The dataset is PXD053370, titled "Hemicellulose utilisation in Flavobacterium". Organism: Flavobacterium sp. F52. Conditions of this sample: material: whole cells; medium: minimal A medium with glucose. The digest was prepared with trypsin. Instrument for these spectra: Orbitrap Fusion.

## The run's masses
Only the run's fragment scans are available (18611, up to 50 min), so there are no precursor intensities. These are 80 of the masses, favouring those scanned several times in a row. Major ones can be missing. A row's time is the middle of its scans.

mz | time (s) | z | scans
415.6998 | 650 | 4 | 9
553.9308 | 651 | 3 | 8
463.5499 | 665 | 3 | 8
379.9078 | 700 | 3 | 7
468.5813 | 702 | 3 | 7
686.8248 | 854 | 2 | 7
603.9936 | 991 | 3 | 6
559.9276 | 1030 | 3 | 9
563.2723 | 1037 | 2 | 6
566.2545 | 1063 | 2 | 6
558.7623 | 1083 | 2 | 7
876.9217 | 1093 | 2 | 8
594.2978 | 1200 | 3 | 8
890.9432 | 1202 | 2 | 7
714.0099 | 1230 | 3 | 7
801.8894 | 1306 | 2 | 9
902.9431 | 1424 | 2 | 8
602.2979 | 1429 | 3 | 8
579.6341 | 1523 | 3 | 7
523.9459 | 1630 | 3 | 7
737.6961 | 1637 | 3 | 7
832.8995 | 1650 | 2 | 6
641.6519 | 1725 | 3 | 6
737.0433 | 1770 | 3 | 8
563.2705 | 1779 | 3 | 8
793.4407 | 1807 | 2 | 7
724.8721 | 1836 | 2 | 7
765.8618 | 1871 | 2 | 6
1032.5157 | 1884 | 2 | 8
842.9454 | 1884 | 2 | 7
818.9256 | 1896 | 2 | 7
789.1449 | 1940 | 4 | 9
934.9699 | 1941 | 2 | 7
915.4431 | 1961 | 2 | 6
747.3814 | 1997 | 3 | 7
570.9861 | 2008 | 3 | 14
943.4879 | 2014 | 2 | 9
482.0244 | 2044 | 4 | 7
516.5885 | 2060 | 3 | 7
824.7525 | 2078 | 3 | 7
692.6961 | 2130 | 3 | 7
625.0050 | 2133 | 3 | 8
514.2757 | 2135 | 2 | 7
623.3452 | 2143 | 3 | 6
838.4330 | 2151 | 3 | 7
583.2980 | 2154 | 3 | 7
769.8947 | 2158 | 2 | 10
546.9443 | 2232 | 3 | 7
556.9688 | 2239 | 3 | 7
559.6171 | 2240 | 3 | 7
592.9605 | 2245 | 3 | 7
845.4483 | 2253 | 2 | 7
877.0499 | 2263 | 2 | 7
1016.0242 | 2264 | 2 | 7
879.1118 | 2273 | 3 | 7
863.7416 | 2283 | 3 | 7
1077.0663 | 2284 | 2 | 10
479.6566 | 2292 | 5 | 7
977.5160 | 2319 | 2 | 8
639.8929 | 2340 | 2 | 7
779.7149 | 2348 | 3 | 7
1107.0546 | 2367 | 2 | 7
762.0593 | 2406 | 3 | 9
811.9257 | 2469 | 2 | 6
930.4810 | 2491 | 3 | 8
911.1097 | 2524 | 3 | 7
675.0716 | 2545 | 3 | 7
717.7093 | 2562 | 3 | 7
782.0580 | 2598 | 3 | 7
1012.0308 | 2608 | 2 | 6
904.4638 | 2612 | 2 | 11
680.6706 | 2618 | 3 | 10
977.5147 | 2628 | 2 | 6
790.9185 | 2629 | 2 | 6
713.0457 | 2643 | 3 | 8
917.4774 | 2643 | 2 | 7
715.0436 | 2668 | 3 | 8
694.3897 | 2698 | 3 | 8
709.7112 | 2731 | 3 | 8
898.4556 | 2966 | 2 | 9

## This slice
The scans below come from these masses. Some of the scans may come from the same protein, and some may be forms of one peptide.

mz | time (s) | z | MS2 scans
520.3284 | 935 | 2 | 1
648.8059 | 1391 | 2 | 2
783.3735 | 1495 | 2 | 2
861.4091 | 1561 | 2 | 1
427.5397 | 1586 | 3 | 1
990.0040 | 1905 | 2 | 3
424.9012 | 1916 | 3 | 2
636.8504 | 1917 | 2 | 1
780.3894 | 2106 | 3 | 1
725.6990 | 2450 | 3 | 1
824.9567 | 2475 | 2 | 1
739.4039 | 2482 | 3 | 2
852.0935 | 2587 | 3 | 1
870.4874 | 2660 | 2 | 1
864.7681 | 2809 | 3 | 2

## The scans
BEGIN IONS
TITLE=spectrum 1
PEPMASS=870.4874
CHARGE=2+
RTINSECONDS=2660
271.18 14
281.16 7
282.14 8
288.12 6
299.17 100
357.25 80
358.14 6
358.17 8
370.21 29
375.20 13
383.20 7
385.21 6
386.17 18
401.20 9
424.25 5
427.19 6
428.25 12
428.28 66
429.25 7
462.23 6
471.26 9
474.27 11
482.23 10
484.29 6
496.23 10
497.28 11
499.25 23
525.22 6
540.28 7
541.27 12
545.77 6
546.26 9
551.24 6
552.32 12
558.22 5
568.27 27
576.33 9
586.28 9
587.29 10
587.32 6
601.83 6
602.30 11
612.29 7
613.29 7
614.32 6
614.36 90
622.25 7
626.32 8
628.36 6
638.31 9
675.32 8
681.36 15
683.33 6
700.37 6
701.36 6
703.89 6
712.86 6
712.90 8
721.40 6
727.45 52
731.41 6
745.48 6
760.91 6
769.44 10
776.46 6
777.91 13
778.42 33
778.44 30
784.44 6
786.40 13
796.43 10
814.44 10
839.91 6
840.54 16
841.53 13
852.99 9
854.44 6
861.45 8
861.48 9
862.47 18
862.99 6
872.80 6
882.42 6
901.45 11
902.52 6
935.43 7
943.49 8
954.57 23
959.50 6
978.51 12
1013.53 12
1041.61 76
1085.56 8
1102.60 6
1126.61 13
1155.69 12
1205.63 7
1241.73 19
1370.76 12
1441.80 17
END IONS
Assignment: NAIAESLSNIIWAPIK
ID confidence: 99%
From: Phosphoribosylformylglycinamidine synthase (purL, A0A444W5F8, Flavobacterium anhuiense)
Marked peaks: 299.17 is b3, 614.36 is y5, 357.25 is y3, 1041.61 is y9, 428.28 is y4, 727.45 is y6, 370.21 is b4, 568.27 is b6-H2O, 499.25 is b5, 954.57 is y8, 1241.73 is y11, 1441.80 is y13, 840.54 is y7, 681.36 is b7-H2O, 271.18 is a3, 1126.61 is b11, 786.40 is b8, 428.25 is int LSNI, 1013.53 is b10, 1370.76 is y12, 769.44 is y14-NH3++, 482.23 is b5-NH3, 471.26 is a5, 586.28 is b6, 401.20 is int IAES, 861.48 is parent-H2O++, 712.90 is y13-NH3++, 282.14 is b3-NH3, 281.16 is b3-H2O, 721.40 is y13++, 484.29 is int IIWA, 882.42 is b9-H2O, 288.12 is int AES, 385.21 is int AIAE

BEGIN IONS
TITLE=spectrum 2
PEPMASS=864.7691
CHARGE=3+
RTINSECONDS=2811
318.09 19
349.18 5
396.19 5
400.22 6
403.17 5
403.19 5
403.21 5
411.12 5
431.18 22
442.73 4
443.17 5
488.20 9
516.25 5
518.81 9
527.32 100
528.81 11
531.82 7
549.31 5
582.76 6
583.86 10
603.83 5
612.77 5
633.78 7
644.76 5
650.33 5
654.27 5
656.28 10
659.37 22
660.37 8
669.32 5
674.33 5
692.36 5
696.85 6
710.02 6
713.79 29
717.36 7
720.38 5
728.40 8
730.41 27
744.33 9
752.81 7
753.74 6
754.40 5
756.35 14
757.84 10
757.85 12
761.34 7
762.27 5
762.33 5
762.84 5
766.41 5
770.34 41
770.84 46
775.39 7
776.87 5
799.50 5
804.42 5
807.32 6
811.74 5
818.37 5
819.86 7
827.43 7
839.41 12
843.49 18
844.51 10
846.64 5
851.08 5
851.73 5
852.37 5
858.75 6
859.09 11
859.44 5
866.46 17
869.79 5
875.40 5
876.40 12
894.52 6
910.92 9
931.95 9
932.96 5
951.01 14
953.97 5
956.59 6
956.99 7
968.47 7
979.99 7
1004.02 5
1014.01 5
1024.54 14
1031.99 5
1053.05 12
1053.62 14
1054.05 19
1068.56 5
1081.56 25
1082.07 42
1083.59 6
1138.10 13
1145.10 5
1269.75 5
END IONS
Assignment: DSDLGGFNSDRFDIPLLAEELLR
ID confidence: 99%
From: Exonuclease (NU08_0090, A0A444W4G6, Flavobacterium anhuiense)
Marked peaks: 527.32 is y9++, 770.84 is b14++ isotope, 1082.07 is y19++ isotope, 770.34 is b14++, 713.79 is b13++, 730.41 is y6, 1081.56 is y19++, 431.18 is b4, 659.37 is y5, 318.09 is b3, 843.49 is y7, 1053.62 is y9, 1024.54 is y17++, 951.01 is y16++, 1138.10 is y20++, 1053.05 is y18++, 859.09 is parent-NH3+++, 583.86 is y10++, 656.28 is b12++, 488.20 is b5, 931.95 is b17++, 518.81 is y9-NH3++, 761.34 is b14-H2O++, 582.76 is b11++, 956.59 is y8, 858.75 is parent-H2O+++, 1031.99 is b19++, 875.40 is b16++

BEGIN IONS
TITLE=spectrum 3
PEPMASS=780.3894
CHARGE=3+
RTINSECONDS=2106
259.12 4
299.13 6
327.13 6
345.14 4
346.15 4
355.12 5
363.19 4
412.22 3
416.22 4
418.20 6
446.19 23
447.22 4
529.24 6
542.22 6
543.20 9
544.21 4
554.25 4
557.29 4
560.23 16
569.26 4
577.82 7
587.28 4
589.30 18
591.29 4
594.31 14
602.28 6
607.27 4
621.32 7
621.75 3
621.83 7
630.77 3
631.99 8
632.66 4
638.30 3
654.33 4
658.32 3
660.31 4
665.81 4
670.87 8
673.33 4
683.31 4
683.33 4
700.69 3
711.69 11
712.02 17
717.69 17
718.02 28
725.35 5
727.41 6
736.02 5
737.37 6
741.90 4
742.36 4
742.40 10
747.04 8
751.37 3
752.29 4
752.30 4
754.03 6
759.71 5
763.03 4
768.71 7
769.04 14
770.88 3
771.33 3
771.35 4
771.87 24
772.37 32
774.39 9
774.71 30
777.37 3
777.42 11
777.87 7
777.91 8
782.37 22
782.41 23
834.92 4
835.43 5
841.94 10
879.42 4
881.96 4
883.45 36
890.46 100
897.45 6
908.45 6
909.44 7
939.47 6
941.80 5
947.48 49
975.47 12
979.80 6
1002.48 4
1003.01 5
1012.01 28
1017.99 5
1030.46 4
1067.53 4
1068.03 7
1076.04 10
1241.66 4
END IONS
Assignment: TSQENPNDIVSAYKDNVAFVK
ID confidence: 99%
From: Phosphoribosylformylglycinamidine synthase (purL, A0A444W5F8, Flavobacterium anhuiense)
Marked peaks: 890.46 is y16++, 947.48 is y17++, 774.71 is parent-NH3+++, 718.02 is y19+++ isotope, 1012.01 is y18++, 446.19 is b4, 717.69 is y19+++, 560.23 is b5, 1076.04 is y19++, 841.94 is y15++, 774.39 is parent-H2O+++, 543.20 is b5-NH3, 670.87 is y12++, 621.83 is y11++ isotope, 1068.03 is y19-NH3++ isotope, 621.32 is y11++, 577.82 is y10++, 299.13 is b3-H2O, 542.22 is b5-H2O, 727.41 is y13++, 327.13 is int PND, 1003.01 is y18-H2O++, 881.96 is y16-NH3++, 345.14 is int SQE, 1067.53 is y19-NH3++, 1241.66 is y11, 771.33 is b7

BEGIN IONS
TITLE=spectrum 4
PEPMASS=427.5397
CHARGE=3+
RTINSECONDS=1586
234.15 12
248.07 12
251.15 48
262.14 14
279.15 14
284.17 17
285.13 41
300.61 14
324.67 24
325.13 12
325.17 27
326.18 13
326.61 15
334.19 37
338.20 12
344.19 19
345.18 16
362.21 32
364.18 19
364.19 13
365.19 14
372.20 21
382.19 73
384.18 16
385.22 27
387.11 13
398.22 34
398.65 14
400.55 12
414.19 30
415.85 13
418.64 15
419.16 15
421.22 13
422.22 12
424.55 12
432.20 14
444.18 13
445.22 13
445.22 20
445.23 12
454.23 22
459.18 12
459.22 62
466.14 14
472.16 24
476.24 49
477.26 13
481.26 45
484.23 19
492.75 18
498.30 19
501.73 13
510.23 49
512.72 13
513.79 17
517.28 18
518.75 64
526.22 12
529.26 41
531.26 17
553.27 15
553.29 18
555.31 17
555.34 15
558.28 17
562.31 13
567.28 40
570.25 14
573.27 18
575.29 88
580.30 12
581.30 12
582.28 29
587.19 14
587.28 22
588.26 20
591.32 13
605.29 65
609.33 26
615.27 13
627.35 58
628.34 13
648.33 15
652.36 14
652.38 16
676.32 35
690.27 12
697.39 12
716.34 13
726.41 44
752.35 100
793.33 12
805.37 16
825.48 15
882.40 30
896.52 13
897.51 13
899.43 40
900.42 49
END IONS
Assignment: MIHFFENQSK
ID confidence: 99%
From: Phosphoribosylformylglycinamidine synthase (purL, A0A444W5F8, Flavobacterium anhuiense)
Marked peaks: 752.35 is y6, 575.29 is y9++, 382.19 is b3, 605.29 is y5, 518.75 is y8++, 459.22 is y4-NH3, 510.23 is y8-NH3++, 476.24 is y4, 529.26 is b4, 899.43 is y7, 676.32 is b5, 398.22 is int IHF, 362.21 is y3, 882.40 is y7-NH3, 587.28 is y5-H2O, 588.26 is y5-NH3, 344.19 is y3-H2O, 364.18 is b3-H2O, 345.18 is y3-NH3, 805.37 is b6, 648.33 is a5, 432.20 is int HFF, 234.15 is y2, 459.18 is int ENQS

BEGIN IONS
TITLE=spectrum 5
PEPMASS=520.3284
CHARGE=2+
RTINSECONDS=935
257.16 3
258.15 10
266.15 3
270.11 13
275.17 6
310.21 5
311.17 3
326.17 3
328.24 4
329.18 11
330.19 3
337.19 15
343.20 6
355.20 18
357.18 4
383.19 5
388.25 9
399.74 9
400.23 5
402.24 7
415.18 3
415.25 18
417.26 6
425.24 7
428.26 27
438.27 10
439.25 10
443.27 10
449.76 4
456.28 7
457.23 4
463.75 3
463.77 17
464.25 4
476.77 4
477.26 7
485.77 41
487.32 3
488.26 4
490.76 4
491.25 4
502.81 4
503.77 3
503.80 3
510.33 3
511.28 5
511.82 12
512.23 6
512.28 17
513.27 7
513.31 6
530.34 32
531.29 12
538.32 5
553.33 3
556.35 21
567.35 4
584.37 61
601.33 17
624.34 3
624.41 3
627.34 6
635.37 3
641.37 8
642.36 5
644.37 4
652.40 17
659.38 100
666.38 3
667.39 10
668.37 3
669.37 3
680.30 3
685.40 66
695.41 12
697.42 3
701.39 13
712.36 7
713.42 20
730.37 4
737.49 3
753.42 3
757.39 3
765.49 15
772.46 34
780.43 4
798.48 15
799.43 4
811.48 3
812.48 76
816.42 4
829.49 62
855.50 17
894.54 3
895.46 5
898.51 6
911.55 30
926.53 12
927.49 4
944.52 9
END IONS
Assignment: KVVEPVLQK
ID confidence: 99%
From: Phosphoribosylformylglycinamidine synthase (purL, A0A444W5F8, Flavobacterium anhuiense)
Marked peaks: 812.48 is y7, 584.37 is y5, 911.55 is y8, 713.42 is y6, 652.40 is b6, 765.49 is b7, 511.82 is parent-NH3++, 695.41 is y6-H2O, 258.15 is y2-NH3, 439.25 is b4-NH3, 438.27 is b4-H2O, 388.25 is y3, 456.28 is b4, 425.24 is int VVEP, 275.17 is y2, 310.21 is b3-NH3, 567.35 is y5-NH3, 553.33 is b5, 487.32 is y4, 737.49 is a7, 635.37 is b6-NH3, 257.16 is y2-H2O, 624.41 is a6

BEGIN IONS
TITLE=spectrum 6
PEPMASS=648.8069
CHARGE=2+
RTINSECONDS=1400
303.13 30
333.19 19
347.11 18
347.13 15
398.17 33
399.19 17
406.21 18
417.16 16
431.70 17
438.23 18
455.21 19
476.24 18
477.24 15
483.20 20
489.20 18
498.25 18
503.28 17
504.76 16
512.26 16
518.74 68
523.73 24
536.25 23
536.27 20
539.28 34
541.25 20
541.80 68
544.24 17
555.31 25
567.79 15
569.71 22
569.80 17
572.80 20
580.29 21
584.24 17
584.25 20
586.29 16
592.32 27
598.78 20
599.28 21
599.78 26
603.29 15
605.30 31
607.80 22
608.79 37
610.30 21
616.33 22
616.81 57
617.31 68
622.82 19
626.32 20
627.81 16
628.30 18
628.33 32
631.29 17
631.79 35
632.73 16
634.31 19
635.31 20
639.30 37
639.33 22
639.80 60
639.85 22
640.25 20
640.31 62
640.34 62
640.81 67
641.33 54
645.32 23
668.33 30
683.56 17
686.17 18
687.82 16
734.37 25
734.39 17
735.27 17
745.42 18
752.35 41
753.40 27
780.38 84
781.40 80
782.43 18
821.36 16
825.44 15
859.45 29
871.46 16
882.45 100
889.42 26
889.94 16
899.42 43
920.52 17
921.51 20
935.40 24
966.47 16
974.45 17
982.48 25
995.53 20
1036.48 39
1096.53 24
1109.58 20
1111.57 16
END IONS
Relative to scan 4, this peptide measures about 16.00 Da heavier. Shared peaks include scan 4's y4, y6, y7 and y8++. Moved by the same mass: scan 4's b6 to 821.36.
Assignment: M(ox)IHFFENQSK
ID confidence: 90%
From: Phosphoribosylformylglycinamidine synthase (purL, A0A444W5F8, Flavobacterium anhuiense)
Marked peaks: 617.31 is parent-CH4SO++ isotope, 518.74 is y8++, 639.80 is parent-H2O++, 616.81 is parent-CH4SO++, 899.42 is y7, 752.35 is y6, 1036.48 is y8, 935.40 is b7, 476.24 is y4, 821.36 is b6

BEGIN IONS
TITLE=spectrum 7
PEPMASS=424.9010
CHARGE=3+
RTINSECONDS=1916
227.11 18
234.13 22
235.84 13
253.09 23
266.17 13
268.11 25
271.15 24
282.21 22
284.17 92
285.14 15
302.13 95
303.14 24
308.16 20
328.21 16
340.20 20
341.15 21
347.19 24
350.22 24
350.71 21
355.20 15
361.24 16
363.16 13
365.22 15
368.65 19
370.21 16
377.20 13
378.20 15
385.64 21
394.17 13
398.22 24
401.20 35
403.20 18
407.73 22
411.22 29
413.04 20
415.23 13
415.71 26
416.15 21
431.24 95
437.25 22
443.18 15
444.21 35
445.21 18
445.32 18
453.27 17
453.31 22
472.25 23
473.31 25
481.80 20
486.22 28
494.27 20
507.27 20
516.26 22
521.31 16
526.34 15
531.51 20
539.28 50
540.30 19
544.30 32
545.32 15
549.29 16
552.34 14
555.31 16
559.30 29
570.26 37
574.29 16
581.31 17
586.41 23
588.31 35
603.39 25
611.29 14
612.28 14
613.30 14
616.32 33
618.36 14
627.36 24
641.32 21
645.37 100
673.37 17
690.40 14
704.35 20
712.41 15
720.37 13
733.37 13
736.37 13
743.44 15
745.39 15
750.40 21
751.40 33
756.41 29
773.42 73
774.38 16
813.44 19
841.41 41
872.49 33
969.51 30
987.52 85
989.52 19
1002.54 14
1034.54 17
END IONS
Assignment: VSVDVQTIFHK
ID confidence: 99%
From: Exonuclease (NU08_0090, A0A444W4G6, Flavobacterium anhuiense)
Marked peaks: 645.37 is y5, 302.13 is int SVD, 431.24 is y3, 284.17 is y2, 987.52 is y8, 773.42 is y6, 444.21 is int DVQT, 401.20 is b4, 872.49 is y7, 969.51 is y8-H2O, 756.41 is y6-NH3, 398.22 is int IFH, 627.36 is y5-H2O, 494.27 is y8++, 989.52 is b9, 611.29 is b6-NH3

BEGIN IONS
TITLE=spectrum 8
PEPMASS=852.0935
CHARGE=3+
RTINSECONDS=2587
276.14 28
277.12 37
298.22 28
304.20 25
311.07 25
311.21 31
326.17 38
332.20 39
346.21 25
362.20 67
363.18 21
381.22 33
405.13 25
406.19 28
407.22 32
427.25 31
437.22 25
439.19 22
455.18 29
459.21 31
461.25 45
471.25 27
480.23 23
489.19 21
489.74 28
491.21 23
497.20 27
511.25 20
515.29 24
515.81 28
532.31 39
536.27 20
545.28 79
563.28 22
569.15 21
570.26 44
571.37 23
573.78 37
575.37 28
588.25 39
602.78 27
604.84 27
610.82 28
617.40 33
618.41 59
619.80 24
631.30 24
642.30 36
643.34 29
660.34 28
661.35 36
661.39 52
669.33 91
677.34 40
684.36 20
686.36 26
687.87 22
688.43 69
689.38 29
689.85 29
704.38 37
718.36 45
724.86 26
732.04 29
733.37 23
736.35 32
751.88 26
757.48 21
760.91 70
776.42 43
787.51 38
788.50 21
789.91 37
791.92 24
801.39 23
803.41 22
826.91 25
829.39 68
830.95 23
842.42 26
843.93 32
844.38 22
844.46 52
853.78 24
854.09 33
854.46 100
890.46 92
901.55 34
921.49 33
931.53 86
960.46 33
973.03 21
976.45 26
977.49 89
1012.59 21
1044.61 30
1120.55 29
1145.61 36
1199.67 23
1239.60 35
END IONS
Assignment: ETLEDIQFIGAVGGFSNSDVLGSAK
ID confidence: 90%
From: Phosphoribosylformylglycinamidine synthase (purL, A0A444W5F8, Flavobacterium anhuiense)
Marked peaks: 890.46 is y9, 669.33 is y14++, 977.49 is y10, 829.39 is b7, 362.20 is y4, 776.42 is y8, 588.25 is b5, 326.17 is b3-H2O, 789.91 is y17++, 960.46 is y10-NH3, 689.38 is y7, 471.25 is int LEDI, 724.86 is y16-NH3++, 976.45 is b8, 437.22 is y9-NH3++, 619.80 is y13++, 733.37 is y16++
Looks chimeric with: AIFEVDENVAPFILK (2+), giving 332.20 is b3, 617.40 is y5, 688.43 is y6, 787.51 is y7, 901.55 is y8, 1145.61 is y10

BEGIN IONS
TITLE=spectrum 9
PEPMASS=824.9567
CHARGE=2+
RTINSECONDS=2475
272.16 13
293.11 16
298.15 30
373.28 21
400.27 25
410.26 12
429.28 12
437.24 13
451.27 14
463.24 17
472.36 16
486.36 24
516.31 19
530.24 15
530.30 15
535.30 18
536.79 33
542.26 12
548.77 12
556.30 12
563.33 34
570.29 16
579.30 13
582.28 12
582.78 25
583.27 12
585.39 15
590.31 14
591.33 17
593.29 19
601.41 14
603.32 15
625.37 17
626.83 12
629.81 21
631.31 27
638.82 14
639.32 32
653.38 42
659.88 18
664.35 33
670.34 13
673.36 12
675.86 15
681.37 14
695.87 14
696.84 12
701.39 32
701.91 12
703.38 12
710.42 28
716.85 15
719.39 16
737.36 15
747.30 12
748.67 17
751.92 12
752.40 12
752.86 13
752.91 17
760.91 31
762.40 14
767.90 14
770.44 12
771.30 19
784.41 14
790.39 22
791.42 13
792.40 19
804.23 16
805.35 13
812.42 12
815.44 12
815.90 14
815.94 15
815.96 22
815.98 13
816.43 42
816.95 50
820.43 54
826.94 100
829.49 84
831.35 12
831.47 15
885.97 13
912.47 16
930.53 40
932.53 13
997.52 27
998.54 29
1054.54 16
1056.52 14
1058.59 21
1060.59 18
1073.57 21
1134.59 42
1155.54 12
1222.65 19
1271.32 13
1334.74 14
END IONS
Assignment: KWLYQTPMDILIK
ID confidence: 99%
From: Phosphoribosylformylglycinamidine synthase (purL, A0A444W5F8, Flavobacterium anhuiense)
Marked peaks: 829.49 is y7, 820.43 is b6, 816.43 is parent-NH3++, 930.53 is y8, 760.91 is y12++, 298.15 is b2-NH3, 400.27 is a3, 486.36 is y4, 815.96 is parent-H2O++, 373.28 is y3, 629.81 is b10-H2O++, 1058.59 is y9, 752.91 is y12-NH3++ isotope, 591.33 is b4, 719.39 is b5, 570.29 is int PMDIL, 638.82 is b10++, 1334.74 is y11, 752.40 is y12-NH3++, 410.26 is b3-H2O, 582.28 is b9++, 751.92 is b12++

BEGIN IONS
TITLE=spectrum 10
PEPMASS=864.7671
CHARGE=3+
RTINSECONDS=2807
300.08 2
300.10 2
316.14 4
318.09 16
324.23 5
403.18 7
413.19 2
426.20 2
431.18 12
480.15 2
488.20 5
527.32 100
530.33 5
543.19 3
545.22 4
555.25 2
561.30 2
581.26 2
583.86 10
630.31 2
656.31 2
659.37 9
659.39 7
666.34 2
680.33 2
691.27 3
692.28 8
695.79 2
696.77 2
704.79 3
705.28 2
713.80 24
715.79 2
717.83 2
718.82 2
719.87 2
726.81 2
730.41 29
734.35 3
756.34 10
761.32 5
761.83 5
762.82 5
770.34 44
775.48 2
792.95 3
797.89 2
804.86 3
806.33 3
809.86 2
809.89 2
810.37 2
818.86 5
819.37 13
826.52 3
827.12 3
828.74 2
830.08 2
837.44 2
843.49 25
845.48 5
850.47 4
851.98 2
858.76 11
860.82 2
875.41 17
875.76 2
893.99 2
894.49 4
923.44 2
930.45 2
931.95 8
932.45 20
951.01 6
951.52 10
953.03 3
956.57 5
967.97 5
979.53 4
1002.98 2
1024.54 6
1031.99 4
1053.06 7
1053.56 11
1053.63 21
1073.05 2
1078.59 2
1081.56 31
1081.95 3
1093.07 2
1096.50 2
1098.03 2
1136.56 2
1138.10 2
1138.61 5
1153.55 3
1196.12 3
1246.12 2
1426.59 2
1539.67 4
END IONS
Same precursor as scan 2 and at about the same time. The peaks in common include scan 2's y9, y9++, y10++, y16++, y17++, y18++, y19++ and y20++.
Assignment: DSDLGGFNSDRFDIPLLAEELLR
ID confidence: 99%
From: Exonuclease (NU08_0090, A0A444W4G6, Flavobacterium anhuiense)
Marked peaks: 527.32 is y9++, 770.34 is b14++, 1081.56 is y19++, 730.41 is y6, 843.49 is y7, 713.80 is b13++, 1053.63 is y9, 875.41 is b16++, 318.09 is b3, 431.18 is b4, 1053.56 is y18++ isotope, 858.76 is parent-H2O+++, 583.86 is y10++, 951.52 is y16++ isotope, 659.37 is y5, 692.28 is b7, 931.95 is b17++, 1053.06 is y18++, 403.18 is a4, 1024.54 is y17++, 951.01 is y16++, 761.83 is b14-NH3++, 761.32 is b14-H2O++, 956.57 is y8, 530.33 is y4, 818.86 is b15++, 324.23 is int IPL, 488.20 is b5, 894.49 is y15++ isotope, 545.22 is b6, 850.47 is y14++, 1031.99 is b19++, 1539.67 is b14, 704.79 is b13-H2O++, 806.33 is b8, 792.95 is y13++, 705.28 is b13-NH3++, 893.99 is y15++, 1096.50 is b20++, 1426.59 is b13, 1073.05 is y19-NH3++, 810.37 is b15-H2O++ isotope, 300.08 is b3-H2O, 1138.10 is y20++, 809.86 is b15-H2O++, 923.44 is b17-NH3++

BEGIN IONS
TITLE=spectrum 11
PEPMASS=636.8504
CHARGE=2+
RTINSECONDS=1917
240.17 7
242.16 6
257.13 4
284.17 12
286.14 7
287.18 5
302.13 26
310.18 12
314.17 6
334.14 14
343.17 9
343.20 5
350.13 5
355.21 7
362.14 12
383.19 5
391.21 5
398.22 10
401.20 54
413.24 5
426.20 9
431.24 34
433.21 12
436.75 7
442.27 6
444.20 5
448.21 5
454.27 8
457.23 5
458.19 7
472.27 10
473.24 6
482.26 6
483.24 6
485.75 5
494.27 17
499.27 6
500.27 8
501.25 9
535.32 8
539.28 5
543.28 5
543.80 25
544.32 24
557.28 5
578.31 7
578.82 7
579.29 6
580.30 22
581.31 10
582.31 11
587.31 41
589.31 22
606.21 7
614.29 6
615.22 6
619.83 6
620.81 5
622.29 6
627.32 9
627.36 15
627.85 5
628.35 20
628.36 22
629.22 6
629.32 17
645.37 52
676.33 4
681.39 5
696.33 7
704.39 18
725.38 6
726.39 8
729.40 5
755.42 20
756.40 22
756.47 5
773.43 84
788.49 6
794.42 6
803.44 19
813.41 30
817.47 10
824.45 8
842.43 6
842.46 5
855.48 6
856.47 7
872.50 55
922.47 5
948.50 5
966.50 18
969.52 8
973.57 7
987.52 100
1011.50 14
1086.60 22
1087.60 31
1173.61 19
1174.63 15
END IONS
Same neutral mass as scan 7, at another charge and at about the same time. Recurring here: scan 7's b4, y2, y3, y5, y6, y7, y8 and y8++.
Assignment: VSVDVQTIFHK
ID confidence: 99%
From: Exonuclease (NU08_0090, A0A444W4G6, Flavobacterium anhuiense)
Marked peaks: 987.52 is y8, 773.43 is y6, 872.50 is y7, 401.20 is b4, 645.37 is y5, 587.31 is y10++, 431.24 is y3, 302.13 is int SVD, 543.80 is y9++, 544.32 is y4, 1086.60 is y9, 756.40 is y6-NH3, 755.42 is y6-H2O, 1173.61 is y10, 494.27 is y8++, 627.36 is y5-H2O, 284.17 is y2, 472.27 is a5, 398.22 is int IFH, 500.27 is b5, 824.45 is b8-H2O, 436.75 is y7++, 578.31 is y10-H2O++, 482.26 is b5-H2O, 442.27 is int VQTI, 485.75 is y8-NH3++, 383.19 is b4-H2O, 343.20 is int QTI, 842.46 is b8

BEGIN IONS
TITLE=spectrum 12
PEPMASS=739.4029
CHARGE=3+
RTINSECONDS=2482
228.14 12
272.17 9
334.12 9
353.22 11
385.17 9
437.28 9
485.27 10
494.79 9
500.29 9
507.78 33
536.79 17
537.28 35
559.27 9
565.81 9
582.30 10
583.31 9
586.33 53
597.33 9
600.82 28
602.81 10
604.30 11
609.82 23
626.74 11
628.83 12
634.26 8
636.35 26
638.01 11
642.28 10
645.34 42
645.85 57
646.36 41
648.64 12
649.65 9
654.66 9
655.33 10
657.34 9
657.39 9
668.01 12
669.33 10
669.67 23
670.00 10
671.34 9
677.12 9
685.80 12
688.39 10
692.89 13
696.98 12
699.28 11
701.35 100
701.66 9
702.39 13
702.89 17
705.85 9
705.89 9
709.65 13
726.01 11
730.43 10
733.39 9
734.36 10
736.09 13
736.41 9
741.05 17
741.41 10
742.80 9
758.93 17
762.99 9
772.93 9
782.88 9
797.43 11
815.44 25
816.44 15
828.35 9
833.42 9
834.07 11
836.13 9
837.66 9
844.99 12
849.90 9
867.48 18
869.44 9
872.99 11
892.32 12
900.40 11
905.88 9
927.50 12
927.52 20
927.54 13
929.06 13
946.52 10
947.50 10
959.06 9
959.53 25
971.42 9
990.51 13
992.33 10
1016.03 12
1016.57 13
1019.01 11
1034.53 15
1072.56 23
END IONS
Assignment: EGIATSIGHAPIAALIDPVAGSR
ID confidence: 90%
From: Phosphoribosylformylglycinamidine synthase (purL, A0A444W5F8, Flavobacterium anhuiense)
Marked peaks: 701.35 is y7, 645.85 is b14++ isotope, 586.33 is y6, 645.34 is b14++, 600.82 is b13-H2O++, 636.35 is b14-H2O++, 609.82 is b13++, 927.52 is y9, 1034.53 is b11, 872.99 is y18++, 353.22 is int APIA, 559.27 is b6, 733.39 is parent-H2O+++, 772.93 is y16++

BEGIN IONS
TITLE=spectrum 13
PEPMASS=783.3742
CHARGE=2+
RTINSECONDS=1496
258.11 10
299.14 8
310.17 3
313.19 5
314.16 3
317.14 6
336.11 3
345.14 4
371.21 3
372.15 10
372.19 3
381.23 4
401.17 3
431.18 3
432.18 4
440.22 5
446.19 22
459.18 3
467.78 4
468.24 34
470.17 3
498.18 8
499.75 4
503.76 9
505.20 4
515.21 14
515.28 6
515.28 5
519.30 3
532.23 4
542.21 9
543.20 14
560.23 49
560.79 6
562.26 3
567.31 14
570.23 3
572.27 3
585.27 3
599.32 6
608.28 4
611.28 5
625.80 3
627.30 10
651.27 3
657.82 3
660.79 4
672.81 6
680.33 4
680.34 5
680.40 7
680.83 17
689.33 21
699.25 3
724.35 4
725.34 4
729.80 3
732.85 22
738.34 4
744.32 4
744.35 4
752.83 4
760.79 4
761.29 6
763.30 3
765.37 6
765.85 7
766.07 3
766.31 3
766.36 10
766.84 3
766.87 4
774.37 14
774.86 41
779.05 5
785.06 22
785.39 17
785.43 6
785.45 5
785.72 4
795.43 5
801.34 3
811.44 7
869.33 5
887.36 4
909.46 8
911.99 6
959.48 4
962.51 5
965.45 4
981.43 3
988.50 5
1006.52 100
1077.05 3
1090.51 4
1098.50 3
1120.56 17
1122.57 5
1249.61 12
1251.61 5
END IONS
Relative to scan 3, the neutral mass is about 773.41 Da lighter. Shared peaks include scan 3's b4 and b5. Shifted by that mass, divided by the ion's charge: scan 3's y11 to 468.24 (y4 here), y16++ to 503.76 (y9++ here), y17++ to 560.79 (y10++ here), y19++ to 689.33 (y12++ here).
Assignment: TSQENPNDIVSAYK
ID confidence: 99%
From: Phosphoribosylformylglycinamidine synthase (purL, A0A444W5F8, Flavobacterium anhuiense)
Marked peaks: 1006.52 is y9, 560.23 is b5, 774.86 is parent-NH3++, 468.24 is y4, 446.19 is b4, 732.85 is y13++, 689.33 is y12++, 1120.56 is y10, 680.83 is y12-NH3++, 567.31 is y5, 543.20 is b5-NH3, 774.37 is parent-H2O++, 1249.61 is y11, 372.15 is int QEN, 542.21 is b5-H2O, 503.76 is y9++, 909.46 is y8, 299.14 is b3-H2O, 680.40 is y6, 317.14 is b3, 560.79 is y10++, 795.43 is y7, 988.50 is y9-H2O, 869.33 is b8-NH3, 724.35 is y13-NH3++, 345.14 is int SQE, 532.23 is a5, 680.33 is y12-H2O++, 459.18 is int SQEN, 981.43 is b9-H2O, 310.17 is y2, 1098.50 is b10

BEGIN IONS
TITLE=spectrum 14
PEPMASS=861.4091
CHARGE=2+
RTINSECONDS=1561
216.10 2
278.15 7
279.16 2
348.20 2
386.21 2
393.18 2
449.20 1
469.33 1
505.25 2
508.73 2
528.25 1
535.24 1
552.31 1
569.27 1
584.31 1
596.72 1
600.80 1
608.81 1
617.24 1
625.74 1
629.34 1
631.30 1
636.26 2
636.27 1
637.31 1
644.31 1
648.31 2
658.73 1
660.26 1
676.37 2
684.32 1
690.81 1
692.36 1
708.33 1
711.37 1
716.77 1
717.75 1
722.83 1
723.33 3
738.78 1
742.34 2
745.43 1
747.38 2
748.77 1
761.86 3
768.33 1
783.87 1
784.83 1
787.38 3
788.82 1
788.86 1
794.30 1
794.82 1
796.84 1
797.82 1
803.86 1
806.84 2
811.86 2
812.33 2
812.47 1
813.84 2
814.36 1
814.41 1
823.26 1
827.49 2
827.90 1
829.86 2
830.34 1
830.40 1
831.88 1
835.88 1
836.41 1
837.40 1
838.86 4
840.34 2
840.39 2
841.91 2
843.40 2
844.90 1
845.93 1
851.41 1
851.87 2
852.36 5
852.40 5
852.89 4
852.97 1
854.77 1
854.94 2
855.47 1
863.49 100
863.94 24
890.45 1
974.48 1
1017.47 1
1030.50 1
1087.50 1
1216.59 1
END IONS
Assignment: AQLDRYPELENDMK
ID confidence: 90%
From: Exonuclease (NU08_0090, A0A444W4G6, Flavobacterium anhuiense)
Marked peaks: 278.15 is y2, 852.40 is parent-H2O++, 852.89 is parent-NH3++, 761.86 is y12++, 747.38 is b6, 393.18 is y3, 636.27 is y5, 584.31 is b5, 722.83 is b12++

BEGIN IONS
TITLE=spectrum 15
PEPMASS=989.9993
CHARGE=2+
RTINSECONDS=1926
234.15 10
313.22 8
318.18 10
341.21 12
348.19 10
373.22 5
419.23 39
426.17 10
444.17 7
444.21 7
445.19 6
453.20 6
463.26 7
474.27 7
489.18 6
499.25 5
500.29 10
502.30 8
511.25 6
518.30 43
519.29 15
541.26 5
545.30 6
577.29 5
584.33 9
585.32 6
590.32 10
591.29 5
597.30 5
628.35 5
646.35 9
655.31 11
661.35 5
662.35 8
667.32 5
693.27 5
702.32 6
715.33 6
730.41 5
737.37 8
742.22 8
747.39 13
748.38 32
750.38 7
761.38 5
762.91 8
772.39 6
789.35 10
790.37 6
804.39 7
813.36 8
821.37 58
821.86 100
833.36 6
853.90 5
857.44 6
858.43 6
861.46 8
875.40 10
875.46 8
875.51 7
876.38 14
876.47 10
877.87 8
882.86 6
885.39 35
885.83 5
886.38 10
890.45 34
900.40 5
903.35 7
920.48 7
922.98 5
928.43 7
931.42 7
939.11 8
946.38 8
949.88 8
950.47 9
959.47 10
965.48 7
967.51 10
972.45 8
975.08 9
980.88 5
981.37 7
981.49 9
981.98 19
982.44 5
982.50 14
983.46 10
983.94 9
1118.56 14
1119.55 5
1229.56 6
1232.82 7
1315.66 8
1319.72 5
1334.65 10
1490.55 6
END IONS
Assignment: TVFAVQTQNEISAQDISK
ID confidence: 90%
From: Phosphoribosylformylglycinamidine synthase (purL, A0A444W5F8, Flavobacterium anhuiense)
Marked peaks: 518.30 is b5, 419.23 is b4, 748.38 is y7, 1118.56 is b10, 747.39 is b7, 234.15 is y2, 348.19 is b3, 500.29 is b5-H2O, 590.32 is y5, 646.35 is b6, 981.49 is parent-NH3++, 875.46 is b8, 861.46 is y8, 1315.66 is y12-H2O, 772.39 is y14-NH3++, 857.44 is b8-H2O, 858.43 is b8-NH3, 667.32 is y12++, 628.35 is b6-H2O, 661.35 is y6

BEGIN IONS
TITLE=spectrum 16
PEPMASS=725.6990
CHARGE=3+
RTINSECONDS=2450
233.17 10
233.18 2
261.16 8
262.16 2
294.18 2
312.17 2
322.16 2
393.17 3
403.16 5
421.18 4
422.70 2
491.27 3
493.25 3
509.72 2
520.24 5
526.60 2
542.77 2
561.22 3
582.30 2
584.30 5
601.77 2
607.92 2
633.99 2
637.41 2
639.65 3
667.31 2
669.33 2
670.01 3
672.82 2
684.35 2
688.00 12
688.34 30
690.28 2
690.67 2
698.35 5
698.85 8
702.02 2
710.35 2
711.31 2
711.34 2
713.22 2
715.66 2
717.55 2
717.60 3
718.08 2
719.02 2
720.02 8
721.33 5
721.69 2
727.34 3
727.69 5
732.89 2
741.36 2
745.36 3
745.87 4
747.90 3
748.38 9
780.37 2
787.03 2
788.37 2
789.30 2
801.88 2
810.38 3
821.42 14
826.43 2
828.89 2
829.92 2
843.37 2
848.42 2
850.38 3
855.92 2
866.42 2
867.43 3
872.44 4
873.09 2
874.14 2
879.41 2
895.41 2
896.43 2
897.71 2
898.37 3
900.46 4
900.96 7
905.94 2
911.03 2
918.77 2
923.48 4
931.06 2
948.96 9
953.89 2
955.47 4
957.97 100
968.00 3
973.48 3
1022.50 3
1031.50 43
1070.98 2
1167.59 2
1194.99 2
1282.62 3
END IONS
Assignment: IFN(deam)GTFVIDGEEKETSLFK
ID confidence: 95%
From: Phosphoribosylformylglycinamidine synthase (purL, A0A444W5F8, Flavobacterium anhuiense)
Marked peaks: 957.97 is y17++, 1031.50 is y18++, 821.42 is y14++, 688.00 is y18+++, 233.17 is a2, 948.96 is y17-H2O++, 720.02 is parent-NH3+++, 698.85 is y12++ isotope, 261.16 is b2, 900.96 is y16++ isotope, 698.35 is y12++, 584.30 is y10++, 900.46 is y16++, 747.90 is y13++, 1282.62 is y11, 1022.50 is y18-H2O++, 491.27 is y8++, 294.18 is y2, 1167.59 is y10

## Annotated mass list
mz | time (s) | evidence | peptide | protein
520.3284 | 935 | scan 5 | KVVEPVLQK | purL
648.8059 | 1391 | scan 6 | M(ox)IHFFENQSK | purL
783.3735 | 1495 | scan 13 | TSQENPNDIVSAYK | purL
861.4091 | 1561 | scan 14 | AQLDRYPELENDMK | Exonuclease (A0A444W4G6)
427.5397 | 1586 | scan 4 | MIHFFENQSK | purL
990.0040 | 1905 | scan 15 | TVFAVQTQNEISAQDISK | purL
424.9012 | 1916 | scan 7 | VSVDVQTIFHK | Exonuclease (A0A444W4G6)
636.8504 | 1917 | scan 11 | VSVDVQTIFHK | Exonuclease (A0A444W4G6)
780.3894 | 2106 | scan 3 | TSQENPNDIVSAYKDNVAFVK | purL
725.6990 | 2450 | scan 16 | IFN(deam)GTFVIDGEEKETSLFK | purL
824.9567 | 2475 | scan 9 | KWLYQTPMDILIK | purL
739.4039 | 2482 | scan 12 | EGIATSIGHAPIAALIDPVAGSR | purL
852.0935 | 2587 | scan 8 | ETLEDIQFIGAVGGFSNSDVLGSAK | purL
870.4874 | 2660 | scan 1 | NAIAESLSNIIWAPIK | purL
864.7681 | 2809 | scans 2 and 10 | DSDLGGFNSDRFDIPLLAEELLR | Exonuclease (A0A444W4G6)

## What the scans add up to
- Scans 1, 3, 4, 5, 6, 8, 9, 12, 13, 15 and 16: 10 peptides of Phosphoribosylformylglycinamidine synthase (purL, A0A444W5F8, Flavobacterium anhuiense). These scans cover residues 1-28, 172-190, 195-215, 309-321, 637-675, 755-763 and 1011-1035 of its 1217 residues.
- Scans 2, 7, 10, 11 and 14: 3 peptides of Exonuclease (NU08_0090, A0A444W4G6, Flavobacterium anhuiense). These scans cover residues 87-109, 120-130 and 167-180 of its 256 residues.